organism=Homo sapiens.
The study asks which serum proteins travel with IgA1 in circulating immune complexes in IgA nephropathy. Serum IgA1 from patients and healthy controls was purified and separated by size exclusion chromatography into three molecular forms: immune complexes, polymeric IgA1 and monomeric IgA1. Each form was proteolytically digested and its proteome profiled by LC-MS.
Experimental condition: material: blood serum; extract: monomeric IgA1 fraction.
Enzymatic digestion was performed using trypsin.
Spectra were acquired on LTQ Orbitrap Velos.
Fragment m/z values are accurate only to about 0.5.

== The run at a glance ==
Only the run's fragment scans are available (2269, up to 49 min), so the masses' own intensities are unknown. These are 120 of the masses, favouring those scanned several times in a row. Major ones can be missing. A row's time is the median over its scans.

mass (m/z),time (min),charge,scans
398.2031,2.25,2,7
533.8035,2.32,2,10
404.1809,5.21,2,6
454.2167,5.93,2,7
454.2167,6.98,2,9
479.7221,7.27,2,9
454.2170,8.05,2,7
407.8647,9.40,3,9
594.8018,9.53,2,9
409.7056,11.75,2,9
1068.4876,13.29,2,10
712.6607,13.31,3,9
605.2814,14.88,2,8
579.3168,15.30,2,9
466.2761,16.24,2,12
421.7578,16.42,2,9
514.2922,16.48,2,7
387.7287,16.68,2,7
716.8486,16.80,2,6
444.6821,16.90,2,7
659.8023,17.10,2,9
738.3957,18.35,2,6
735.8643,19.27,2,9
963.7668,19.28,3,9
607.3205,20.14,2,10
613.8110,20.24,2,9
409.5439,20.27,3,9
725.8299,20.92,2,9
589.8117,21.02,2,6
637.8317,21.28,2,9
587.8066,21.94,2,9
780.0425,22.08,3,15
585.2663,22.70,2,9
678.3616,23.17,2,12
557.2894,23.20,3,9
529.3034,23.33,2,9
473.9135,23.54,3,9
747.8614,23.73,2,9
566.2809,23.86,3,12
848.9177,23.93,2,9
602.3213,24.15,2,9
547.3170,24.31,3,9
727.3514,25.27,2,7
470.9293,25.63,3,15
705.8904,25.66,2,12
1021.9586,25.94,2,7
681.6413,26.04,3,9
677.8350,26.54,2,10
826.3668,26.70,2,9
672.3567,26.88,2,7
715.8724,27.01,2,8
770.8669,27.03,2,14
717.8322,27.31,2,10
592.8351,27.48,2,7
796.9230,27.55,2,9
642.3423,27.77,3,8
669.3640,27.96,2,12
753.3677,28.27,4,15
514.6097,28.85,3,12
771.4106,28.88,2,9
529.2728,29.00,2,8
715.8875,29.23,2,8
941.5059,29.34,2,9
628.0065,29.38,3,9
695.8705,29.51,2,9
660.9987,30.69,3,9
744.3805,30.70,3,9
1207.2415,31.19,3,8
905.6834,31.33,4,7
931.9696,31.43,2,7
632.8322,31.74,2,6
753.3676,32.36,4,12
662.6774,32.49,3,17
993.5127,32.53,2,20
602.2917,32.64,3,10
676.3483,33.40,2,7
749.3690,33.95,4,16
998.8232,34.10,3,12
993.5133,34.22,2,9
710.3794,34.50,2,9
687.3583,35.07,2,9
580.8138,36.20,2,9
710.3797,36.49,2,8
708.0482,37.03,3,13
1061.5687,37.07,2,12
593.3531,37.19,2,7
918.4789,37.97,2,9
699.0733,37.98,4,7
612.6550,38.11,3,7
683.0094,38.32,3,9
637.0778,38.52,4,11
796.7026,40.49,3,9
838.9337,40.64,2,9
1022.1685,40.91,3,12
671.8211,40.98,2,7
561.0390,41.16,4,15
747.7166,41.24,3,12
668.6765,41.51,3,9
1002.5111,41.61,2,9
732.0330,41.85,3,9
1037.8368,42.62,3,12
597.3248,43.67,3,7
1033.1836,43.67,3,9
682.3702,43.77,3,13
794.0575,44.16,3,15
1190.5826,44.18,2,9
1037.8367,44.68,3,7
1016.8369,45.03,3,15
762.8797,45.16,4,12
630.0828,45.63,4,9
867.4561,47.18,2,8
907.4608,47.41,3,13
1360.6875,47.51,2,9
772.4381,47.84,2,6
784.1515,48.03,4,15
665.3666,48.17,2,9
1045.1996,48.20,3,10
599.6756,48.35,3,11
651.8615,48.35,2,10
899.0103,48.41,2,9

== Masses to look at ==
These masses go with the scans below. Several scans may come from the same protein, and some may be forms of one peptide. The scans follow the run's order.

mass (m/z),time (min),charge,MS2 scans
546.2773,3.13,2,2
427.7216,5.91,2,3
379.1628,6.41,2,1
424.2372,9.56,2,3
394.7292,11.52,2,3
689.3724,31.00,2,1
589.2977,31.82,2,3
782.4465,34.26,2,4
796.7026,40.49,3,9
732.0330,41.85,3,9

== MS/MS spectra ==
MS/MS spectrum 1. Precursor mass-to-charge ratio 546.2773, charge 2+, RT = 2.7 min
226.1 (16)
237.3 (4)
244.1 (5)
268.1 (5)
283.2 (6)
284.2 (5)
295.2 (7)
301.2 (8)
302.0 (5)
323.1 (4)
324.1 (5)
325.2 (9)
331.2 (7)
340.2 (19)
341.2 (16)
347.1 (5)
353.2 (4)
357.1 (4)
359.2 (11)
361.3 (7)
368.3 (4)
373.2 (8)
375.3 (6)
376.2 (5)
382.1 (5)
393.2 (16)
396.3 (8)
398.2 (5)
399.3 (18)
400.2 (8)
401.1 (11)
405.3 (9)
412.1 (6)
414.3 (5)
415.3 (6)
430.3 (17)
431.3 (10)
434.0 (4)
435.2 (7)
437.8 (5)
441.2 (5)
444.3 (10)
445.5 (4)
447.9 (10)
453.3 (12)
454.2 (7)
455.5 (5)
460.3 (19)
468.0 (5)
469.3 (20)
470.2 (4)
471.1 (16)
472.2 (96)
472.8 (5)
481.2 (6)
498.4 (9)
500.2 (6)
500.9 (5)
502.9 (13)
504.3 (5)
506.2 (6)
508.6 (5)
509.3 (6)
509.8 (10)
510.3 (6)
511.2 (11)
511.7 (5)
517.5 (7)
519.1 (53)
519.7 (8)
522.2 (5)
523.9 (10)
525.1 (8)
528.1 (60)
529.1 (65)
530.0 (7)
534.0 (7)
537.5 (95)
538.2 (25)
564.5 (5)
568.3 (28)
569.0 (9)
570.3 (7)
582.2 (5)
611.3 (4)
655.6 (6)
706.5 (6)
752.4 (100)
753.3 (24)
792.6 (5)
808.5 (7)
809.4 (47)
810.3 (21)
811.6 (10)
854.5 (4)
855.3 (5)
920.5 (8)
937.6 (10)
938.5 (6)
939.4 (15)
Call: QSSKHALGYT (fairly confident, 85%)
Source protein: Alpha-1A adrenergic receptor (ADRA1A, P35348)
What each peak is: y2 at 283.2, y3 at 340.2, y4 at 453.3, b5 at 568.3, b7 at 752.4, b8 at 809.4, y4-H2O at 435.2, b4-NH3 at 414.3, precursor-H2O^2 at 537.5, b7+i at 753.3, b8+i at 810.3

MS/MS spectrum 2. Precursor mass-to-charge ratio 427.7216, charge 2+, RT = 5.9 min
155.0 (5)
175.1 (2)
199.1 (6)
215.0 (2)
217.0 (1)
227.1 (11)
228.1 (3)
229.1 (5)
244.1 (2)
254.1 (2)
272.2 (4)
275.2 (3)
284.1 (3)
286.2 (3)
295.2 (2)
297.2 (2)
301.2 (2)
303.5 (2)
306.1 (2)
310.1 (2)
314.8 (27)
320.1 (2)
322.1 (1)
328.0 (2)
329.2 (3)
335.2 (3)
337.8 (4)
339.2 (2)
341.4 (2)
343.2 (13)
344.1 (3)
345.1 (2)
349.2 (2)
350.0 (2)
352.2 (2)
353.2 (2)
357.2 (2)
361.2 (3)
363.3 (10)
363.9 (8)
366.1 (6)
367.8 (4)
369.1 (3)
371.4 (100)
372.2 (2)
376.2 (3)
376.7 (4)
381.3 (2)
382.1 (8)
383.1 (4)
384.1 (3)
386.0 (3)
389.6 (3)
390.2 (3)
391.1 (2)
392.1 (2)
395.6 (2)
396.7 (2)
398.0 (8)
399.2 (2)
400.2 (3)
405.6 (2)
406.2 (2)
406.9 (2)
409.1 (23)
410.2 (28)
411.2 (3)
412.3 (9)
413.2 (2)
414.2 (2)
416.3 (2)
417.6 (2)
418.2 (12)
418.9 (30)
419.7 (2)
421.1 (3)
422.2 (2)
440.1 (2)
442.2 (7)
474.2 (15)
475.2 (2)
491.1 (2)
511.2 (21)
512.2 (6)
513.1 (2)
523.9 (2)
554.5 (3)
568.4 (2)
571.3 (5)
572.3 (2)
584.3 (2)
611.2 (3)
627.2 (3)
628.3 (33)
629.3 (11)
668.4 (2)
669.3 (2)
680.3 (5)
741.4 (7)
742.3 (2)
Call: GEPLDPAR (tentative, 55%); or PEDAVAPR (doubtful, 20%); or EGPVEAPR (doubtful, 5%)
What each peak is for the leading candidate: y1 at 175.1, y3 at 343.2, y5 at 571.3, b3 at 284.1, b7 at 680.3, precursor-H2O^2 at 418.9, y5+i at 572.3

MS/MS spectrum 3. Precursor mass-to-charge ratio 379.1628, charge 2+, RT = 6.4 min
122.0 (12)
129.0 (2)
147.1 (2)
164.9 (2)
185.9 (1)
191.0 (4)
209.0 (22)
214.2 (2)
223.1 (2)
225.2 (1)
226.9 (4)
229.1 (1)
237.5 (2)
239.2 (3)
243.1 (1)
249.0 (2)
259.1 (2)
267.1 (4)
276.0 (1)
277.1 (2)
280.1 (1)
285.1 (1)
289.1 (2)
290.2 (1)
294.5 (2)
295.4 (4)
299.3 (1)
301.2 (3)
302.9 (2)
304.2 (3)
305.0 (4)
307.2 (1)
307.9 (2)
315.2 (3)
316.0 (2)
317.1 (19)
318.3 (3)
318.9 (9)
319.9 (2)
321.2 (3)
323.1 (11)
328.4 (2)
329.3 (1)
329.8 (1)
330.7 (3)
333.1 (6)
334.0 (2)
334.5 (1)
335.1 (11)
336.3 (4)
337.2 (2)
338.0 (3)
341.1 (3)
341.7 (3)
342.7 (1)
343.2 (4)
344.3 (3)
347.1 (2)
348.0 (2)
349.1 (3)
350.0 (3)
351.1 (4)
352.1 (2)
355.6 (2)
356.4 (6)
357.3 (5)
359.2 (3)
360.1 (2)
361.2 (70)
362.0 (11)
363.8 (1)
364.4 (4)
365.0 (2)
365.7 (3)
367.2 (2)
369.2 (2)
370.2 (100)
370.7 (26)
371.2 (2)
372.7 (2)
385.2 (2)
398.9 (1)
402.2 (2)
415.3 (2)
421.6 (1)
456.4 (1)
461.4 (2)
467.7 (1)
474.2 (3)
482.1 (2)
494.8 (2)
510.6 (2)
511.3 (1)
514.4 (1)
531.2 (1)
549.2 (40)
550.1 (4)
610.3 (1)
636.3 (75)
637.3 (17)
Call: KGDTFSC (fairly confident, 85%)
Source protein: Immunoglobulin heavy constant alpha 1 (IGHA1, P01876)
What each peak is: y1 at 122.0, y2 at 209.0, b3 at 301.2, b4 at 402.2, b5 at 549.2, b6 at 636.3, b6^2 at 318.9, y2-H2O at 191.0, precursor-H2O^2 at 370.2, b5+i at 550.1, b6+i at 637.3

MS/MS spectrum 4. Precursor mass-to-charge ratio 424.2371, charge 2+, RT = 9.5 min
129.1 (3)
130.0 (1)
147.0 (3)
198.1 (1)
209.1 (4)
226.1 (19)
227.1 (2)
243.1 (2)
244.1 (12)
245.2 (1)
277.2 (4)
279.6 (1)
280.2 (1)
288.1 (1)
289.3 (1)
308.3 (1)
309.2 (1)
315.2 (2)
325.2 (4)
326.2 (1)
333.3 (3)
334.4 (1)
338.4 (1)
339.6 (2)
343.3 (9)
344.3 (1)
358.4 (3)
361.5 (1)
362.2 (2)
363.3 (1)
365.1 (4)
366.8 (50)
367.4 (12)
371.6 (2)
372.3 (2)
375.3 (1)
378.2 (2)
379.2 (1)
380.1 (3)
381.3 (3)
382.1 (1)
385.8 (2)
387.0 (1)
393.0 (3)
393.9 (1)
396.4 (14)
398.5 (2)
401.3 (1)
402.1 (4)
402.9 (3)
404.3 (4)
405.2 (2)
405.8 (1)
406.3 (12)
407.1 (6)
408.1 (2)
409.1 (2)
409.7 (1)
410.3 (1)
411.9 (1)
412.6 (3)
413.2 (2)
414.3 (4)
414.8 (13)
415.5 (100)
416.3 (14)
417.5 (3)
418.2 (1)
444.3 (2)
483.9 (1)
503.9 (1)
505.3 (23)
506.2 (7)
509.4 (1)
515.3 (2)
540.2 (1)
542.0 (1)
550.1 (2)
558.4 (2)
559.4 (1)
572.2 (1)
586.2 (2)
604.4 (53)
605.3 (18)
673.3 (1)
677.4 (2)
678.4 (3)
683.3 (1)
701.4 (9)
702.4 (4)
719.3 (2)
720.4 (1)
Call: DKVTAWK (fairly confident, 90%)
Source protein: Inter-alpha-trypsin inhibitor heavy chain H1 (ITIH1, P19827)
What each peak is: y1 at 147.0, y2 at 333.3, y3 at 404.3, y4 at 505.3, y5 at 604.4, y6^2 at 366.8, b2 at 244.1, b3 at 343.3, b4 at 444.3, b5 at 515.3, b6 at 701.4, y1-H2O at 129.1, b2-H2O at 226.1, b3-H2O at 325.2, precursor-H2O^2 at 415.5, y4+i at 506.2, y5+i at 605.3, b6+i at 702.4

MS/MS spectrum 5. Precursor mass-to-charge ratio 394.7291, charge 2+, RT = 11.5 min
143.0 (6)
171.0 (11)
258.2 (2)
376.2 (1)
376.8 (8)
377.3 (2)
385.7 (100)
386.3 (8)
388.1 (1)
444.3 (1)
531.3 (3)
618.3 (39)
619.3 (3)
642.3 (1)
Call: GLSSPVTK (confident, 99%)
Source protein: Immunoglobulin kappa constant (IGKC, P01834) (or a close relative)
What each peak is: y4 at 444.3, y5 at 531.3, y6 at 618.3, b2 at 171.0, b3 at 258.2, b7 at 642.3, a2 at 143.0, precursor-H2O^2 at 385.7, y6+i at 619.3

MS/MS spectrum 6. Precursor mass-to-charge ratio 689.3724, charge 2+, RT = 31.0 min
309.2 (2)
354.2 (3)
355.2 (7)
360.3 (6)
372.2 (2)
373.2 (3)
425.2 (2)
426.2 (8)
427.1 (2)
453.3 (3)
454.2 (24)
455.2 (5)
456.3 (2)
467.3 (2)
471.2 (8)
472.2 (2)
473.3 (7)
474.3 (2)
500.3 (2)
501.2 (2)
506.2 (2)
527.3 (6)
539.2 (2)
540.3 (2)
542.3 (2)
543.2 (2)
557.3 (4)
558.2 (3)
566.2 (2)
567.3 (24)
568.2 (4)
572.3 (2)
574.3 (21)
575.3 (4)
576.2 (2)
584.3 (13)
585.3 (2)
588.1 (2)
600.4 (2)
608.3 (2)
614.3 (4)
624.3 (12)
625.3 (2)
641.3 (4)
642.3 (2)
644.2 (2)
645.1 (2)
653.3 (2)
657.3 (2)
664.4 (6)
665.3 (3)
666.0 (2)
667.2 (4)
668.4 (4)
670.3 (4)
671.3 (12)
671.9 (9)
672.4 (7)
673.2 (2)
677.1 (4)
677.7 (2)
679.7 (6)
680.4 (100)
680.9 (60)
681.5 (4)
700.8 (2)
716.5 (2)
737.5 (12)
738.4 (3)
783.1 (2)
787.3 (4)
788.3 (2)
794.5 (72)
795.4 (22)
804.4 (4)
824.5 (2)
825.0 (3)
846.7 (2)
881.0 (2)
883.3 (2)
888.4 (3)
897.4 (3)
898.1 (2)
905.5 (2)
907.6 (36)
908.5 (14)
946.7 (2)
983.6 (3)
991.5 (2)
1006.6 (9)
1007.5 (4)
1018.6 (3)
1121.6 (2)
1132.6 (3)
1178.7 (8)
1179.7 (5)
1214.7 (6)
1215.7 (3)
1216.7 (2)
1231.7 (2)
Call: unknown

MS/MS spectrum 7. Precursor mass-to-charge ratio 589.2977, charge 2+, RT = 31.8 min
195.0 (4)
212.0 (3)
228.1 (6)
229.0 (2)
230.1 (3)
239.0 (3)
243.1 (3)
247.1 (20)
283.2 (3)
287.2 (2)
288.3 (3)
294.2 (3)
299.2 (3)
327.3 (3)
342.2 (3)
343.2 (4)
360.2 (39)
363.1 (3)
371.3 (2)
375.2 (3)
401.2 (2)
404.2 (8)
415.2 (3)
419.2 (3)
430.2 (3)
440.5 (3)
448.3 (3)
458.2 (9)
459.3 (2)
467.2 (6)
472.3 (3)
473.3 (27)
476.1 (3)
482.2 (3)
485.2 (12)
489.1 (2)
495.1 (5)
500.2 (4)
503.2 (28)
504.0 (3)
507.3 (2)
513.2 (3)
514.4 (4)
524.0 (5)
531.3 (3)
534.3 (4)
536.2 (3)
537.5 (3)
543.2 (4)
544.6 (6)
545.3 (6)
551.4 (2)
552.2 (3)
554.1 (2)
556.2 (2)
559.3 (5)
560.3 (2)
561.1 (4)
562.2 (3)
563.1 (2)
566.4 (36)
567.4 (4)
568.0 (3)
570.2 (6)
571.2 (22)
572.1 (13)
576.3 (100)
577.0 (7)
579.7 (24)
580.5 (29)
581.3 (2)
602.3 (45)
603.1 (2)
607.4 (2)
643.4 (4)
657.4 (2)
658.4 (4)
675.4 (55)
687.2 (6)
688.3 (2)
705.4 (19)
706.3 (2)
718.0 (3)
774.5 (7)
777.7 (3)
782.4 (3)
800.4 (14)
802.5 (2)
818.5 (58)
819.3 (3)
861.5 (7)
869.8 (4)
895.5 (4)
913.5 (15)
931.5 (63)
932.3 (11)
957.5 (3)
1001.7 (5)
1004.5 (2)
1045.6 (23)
Call: SGTASVVCLLNN (confident, 99%)
Source protein: Immunoglobulin kappa constant (IGKC, P01834) (or a close relative)
What each peak is: y2 at 247.1, y3 at 360.2, y4 at 473.3, y5 at 576.3, y6 at 675.4, y7 at 774.5, y8 at 861.5, b5 at 404.2, b6 at 503.2, b7 at 602.3, b8 at 705.4, b9 at 818.5, b10 at 931.5, b11 at 1045.6, y2-NH3 at 230.1, y3-H2O at 342.2, y3-NH3 at 343.2, y5-NH3 at 559.3, b3-H2O at 228.1, b4-H2O at 299.2, b6-H2O at 485.2, b9-H2O at 800.4, b10-H2O at 913.5, precursor-H2O^2 at 580.5, b6+i at 504.0, y5-NH3+i at 560.3, b8+i at 706.3, b9+i at 819.3, b10+i at 932.3

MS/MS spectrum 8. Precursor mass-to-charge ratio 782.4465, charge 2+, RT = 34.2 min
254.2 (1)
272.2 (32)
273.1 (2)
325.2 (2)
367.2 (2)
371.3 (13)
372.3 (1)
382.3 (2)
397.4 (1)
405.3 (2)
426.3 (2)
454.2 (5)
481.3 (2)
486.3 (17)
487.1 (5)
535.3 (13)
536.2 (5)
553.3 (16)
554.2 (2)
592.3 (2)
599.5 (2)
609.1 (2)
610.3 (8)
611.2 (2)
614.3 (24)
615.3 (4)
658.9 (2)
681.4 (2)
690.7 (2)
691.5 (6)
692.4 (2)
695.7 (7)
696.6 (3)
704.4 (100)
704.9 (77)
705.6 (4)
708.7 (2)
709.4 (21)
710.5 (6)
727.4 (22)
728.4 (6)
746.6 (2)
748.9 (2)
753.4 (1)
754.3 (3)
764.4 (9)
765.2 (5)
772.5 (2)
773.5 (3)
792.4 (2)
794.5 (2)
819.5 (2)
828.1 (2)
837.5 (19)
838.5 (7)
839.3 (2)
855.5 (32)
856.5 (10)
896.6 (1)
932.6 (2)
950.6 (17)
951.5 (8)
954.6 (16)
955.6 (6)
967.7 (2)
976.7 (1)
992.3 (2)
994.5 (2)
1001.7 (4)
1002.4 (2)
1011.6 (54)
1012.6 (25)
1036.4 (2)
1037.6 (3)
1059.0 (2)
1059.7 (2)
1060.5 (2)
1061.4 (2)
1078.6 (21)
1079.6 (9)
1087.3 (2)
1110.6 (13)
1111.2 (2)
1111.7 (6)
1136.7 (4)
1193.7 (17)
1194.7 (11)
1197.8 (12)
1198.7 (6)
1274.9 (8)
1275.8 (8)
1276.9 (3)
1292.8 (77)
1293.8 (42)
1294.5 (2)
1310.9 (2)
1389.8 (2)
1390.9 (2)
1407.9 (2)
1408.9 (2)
Call: GVPLSVGVQLQDVPR (confident, 99%)
Source protein: Complement C4-B (C4B, P0C0L5) (or a close relative)
What each peak is: y2 at 272.2, y3 at 371.3, y4 at 486.3, y5 at 614.3, y6 at 727.4, y7 at 855.5, y8 at 954.6, y9 at 1011.6, y10 at 1110.6, y11 at 1197.8, y11^2 at 599.5, y13^2 at 704.4, b5 at 454.2, b6 at 553.3, b7 at 610.3, b8 at 709.4, b9 at 837.5, b10 at 950.6, b11 at 1078.6, b12 at 1193.7, b13 at 1292.8, y9-NH3 at 994.5, b6-H2O at 535.3, b7-H2O at 592.3, b8-H2O at 691.5, b9-H2O at 819.5, b13-H2O at 1274.9, a5 at 426.3, a8 at 681.4, precursor-H2O^2 at 773.5, y3+i at 372.3, y4+i at 487.1, b6-H2O+i at 536.2, b6+i at 554.2, b7+i at 611.2, y5+i at 615.3, b8-H2O+i at 692.4, y6+i at 728.4, y7+i at 856.5, b10+i at 951.5, y8+i at 955.6, y9+i at 1012.6, b11+i at 1079.6, b12+i at 1194.7, y11+i at 1198.7, b13+i at 1293.8

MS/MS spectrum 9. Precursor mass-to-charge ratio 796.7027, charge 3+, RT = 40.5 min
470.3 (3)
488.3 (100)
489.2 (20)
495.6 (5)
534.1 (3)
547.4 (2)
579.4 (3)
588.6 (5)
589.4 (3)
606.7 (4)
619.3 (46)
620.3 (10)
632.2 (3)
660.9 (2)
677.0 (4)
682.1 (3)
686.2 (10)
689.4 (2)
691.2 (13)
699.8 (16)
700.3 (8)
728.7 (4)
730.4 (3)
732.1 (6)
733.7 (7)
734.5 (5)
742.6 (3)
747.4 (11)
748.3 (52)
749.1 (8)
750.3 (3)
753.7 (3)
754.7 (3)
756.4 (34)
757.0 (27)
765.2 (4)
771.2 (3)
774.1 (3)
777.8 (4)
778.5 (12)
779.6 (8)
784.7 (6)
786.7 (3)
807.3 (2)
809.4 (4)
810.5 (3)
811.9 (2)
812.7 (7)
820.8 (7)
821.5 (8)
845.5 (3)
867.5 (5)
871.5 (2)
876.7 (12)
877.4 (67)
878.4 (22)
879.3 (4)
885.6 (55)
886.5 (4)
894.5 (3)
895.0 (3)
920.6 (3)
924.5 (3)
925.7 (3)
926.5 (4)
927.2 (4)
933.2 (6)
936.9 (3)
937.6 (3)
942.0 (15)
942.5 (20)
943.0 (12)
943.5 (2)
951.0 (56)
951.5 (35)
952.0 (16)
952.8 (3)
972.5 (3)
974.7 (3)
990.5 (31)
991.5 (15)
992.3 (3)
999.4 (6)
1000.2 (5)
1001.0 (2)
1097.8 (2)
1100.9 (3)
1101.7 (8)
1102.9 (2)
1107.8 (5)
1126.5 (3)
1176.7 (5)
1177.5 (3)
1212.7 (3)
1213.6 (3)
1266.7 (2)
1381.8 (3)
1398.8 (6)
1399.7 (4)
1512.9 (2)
Call: GHPQYLLDSNSWIEEMPSER (confident, 99%)
Source protein: Complement C4-B (C4B, P0C0L5) (or a close relative)
What each peak is: y4 at 488.3, y5 at 619.3, y6 at 748.3, y7 at 877.4, y8 at 990.5, y11^2 at 689.4, b7 at 809.4, b8 at 924.5, b11 at 1212.7, b12 at 1398.8, b12^2 at 699.8, b13^2 at 756.4, b15^2 at 885.6, b16^2 at 951.0, y4-H2O at 470.3, y8-H2O at 972.5, b13-H2O^2 at 747.4, b16-H2O^2 at 942.0, b12-H2O^2 or b12-NH3^2 at 691.2, b15-H2O^2 or b15-NH3^2 at 876.7, y4+i at 489.2, y5+i at 620.3, y6+i at 749.1, b7+i at 810.5, y7+i at 878.4, y8+i at 991.5, b12+i at 1399.7

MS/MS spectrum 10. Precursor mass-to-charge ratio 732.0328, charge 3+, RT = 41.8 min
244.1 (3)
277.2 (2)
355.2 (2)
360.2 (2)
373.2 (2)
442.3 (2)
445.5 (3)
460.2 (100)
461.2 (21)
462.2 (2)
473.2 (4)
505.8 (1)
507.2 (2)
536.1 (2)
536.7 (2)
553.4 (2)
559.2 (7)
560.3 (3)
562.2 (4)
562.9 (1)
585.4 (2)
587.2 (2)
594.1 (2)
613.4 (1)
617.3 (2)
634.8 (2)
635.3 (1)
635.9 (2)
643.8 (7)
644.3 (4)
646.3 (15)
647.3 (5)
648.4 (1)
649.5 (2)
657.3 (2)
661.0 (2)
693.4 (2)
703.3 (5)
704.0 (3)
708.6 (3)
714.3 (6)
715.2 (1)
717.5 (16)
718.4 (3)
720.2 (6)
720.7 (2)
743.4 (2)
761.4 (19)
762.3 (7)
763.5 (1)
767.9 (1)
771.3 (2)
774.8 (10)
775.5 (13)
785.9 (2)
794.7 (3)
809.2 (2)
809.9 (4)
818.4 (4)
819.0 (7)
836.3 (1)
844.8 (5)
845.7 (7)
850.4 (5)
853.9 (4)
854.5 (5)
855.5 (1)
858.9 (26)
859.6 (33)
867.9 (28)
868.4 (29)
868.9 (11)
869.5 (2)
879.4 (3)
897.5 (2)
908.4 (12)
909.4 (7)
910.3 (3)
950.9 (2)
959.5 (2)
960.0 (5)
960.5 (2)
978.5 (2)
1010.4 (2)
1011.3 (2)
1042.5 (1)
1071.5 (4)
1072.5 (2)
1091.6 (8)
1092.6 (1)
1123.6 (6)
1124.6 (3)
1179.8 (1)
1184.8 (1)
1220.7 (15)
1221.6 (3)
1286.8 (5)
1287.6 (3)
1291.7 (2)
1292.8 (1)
Call: FETEGPHVLLYFDSVPTSR (confident, 99%)
Source protein: Complement C4-B (C4B, P0C0L5) (or a close relative)
What each peak is: y4 at 460.2, y5 at 559.2, y6 at 646.3, y7 at 761.4, y8 at 908.4, y9 at 1071.5, y17^2 at 959.5, b2 at 277.2, b10 at 1123.6, b10^2 at 562.2, b11 at 1286.8, b11^2 at 643.8, b12^2 at 717.5, b13^2 at 774.8, b14^2 at 818.4, b15^2 at 868.4, y2-H2O at 244.1, b8-H2O at 879.4, b15-H2O^2 at 858.9, y4+i at 461.2, y5+i at 560.3, y6+i at 647.3, y7+i at 762.3, y8+i at 909.4, y9+i at 1072.5, b10+i at 1124.6, b11+i at 1287.6

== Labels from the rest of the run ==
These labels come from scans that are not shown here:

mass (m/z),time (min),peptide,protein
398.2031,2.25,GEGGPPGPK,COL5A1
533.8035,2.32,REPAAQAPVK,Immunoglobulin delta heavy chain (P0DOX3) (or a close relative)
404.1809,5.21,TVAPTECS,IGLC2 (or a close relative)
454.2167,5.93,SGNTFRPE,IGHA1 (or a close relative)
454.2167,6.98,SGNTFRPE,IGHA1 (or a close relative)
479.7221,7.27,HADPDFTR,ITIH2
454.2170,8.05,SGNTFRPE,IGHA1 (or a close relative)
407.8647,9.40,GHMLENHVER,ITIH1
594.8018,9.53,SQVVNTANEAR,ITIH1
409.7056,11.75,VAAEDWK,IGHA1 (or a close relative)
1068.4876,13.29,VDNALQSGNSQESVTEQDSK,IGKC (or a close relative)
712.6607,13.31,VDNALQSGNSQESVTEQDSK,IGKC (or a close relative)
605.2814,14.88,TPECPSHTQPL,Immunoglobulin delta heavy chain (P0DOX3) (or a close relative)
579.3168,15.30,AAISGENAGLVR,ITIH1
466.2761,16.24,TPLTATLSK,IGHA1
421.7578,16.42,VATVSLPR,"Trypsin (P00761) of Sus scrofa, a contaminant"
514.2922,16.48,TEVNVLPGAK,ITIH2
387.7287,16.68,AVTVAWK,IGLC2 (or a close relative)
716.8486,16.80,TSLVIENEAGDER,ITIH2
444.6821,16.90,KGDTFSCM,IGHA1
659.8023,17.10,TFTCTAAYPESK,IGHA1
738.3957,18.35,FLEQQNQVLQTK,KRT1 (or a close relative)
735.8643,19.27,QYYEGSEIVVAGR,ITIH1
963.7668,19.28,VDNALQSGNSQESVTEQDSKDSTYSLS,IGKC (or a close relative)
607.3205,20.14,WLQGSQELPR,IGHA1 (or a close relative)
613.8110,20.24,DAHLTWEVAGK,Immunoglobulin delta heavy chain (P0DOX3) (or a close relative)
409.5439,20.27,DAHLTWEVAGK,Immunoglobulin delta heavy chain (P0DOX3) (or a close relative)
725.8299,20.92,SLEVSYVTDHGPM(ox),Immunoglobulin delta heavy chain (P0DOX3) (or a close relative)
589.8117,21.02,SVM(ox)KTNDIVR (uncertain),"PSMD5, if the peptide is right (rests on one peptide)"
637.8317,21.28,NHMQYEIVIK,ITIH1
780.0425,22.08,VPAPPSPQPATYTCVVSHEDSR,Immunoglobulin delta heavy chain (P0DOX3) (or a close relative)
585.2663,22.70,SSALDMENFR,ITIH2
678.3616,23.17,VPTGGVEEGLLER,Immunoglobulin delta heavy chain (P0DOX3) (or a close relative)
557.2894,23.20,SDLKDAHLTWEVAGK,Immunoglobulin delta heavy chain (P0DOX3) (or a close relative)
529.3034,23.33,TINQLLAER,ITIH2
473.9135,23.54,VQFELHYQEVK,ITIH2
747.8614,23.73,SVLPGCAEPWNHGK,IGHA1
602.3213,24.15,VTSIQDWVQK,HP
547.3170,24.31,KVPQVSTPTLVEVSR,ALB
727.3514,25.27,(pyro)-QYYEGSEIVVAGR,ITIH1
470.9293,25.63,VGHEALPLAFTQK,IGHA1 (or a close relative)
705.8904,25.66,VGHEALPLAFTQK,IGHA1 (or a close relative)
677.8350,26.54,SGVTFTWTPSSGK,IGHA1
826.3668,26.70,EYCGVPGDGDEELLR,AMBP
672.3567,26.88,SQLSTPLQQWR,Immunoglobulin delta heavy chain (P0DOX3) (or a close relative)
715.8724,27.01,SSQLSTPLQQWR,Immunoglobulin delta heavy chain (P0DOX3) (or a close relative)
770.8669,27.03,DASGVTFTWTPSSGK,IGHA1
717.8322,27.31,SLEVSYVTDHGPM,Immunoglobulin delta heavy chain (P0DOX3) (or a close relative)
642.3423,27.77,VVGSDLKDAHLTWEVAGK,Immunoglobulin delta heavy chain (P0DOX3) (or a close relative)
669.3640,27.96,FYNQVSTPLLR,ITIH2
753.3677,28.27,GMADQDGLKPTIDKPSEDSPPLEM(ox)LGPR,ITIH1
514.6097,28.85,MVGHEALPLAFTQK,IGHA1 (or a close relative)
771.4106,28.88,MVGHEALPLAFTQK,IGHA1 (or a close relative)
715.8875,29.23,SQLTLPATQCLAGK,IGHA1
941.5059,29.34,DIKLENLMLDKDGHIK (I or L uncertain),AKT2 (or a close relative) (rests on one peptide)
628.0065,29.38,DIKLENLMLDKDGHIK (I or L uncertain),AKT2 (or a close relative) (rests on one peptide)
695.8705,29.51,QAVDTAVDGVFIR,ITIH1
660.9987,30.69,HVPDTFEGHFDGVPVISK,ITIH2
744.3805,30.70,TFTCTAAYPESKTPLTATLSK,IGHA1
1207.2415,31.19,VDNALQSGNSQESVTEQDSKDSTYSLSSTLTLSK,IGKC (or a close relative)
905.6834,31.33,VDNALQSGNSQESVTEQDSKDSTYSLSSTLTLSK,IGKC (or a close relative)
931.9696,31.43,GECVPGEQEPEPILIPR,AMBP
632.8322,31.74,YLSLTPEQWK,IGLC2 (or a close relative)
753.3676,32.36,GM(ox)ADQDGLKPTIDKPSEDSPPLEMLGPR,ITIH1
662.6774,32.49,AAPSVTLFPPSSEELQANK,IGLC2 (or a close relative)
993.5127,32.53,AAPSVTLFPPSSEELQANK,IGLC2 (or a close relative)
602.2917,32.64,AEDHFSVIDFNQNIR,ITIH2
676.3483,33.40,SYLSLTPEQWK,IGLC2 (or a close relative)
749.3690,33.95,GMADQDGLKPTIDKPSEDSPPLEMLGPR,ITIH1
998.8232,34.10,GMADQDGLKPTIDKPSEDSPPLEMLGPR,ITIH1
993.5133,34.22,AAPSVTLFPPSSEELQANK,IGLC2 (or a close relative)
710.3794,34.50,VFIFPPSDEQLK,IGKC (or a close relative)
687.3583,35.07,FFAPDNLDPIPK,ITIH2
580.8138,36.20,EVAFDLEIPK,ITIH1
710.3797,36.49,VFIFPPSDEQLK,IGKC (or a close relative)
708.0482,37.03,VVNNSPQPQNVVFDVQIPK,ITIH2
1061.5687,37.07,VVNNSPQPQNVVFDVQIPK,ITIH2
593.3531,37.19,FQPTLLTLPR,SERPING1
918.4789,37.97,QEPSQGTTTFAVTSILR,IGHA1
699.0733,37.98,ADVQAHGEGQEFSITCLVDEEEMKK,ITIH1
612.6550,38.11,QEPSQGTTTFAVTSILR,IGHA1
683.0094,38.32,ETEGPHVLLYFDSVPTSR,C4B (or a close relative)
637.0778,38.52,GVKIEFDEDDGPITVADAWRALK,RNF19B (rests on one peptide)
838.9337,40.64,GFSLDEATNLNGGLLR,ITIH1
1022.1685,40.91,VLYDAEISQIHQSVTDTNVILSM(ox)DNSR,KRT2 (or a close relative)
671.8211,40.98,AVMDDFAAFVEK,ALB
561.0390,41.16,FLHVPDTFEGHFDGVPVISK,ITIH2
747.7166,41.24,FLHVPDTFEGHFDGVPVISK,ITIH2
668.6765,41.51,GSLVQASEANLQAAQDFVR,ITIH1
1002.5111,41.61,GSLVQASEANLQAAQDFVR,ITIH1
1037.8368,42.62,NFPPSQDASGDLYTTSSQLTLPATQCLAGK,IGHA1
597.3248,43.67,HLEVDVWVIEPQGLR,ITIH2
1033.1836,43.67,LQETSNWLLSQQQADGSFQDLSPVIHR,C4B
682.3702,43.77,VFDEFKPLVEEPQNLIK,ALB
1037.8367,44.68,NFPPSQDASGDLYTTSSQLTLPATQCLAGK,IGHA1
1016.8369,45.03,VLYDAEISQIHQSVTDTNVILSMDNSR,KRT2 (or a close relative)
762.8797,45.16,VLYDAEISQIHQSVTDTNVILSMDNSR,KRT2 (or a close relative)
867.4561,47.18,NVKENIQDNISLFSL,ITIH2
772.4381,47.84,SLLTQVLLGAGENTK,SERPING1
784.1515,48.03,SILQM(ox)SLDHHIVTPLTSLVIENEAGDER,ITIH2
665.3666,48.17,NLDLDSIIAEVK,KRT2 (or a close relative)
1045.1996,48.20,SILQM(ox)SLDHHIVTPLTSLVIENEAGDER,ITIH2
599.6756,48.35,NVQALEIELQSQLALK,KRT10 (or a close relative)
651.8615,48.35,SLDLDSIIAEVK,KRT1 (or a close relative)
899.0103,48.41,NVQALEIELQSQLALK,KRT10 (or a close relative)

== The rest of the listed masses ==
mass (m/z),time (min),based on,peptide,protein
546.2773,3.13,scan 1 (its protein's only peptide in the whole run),QSSKHALGYT,ADRA1A (rests on one peptide)
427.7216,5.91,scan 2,GEPLDPAR (uncertain),-
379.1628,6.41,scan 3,KGDTFSC,IGHA1
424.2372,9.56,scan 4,DKVTAWK,ITIH1
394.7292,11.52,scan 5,GLSSPVTK,IGKC (or a close relative)
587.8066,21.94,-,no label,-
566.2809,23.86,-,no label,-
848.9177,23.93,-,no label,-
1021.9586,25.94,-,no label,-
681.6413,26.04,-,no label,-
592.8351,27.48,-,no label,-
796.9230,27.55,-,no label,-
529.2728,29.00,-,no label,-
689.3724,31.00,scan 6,no label,-
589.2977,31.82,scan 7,SGTASVVCLLNN,IGKC (or a close relative)
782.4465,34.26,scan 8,GVPLSVGVQLQDVPR,C4B (or a close relative)
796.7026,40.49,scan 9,GHPQYLLDSNSWIEEMPSER,C4B (or a close relative)
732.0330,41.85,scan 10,FETEGPHVLLYFDSVPTSR,C4B (or a close relative)
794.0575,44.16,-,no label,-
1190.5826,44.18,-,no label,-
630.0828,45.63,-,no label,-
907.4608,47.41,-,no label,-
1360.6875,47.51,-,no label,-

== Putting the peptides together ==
- Scans 5 and 7: 2 peptides of Immunoglobulin kappa constant (IGKC, P01834). These scans cover residues 20-31 and 93-100 of its 107 residues. Each could also come from a close relative.
- Scans 8, 9 and 10: 3 peptides of Complement C4-B (C4B, P0C0L5). These scans cover residues 34-48, 1515-1533 and 1697-1716 of its 1744 residues. Each could also come from a close relative.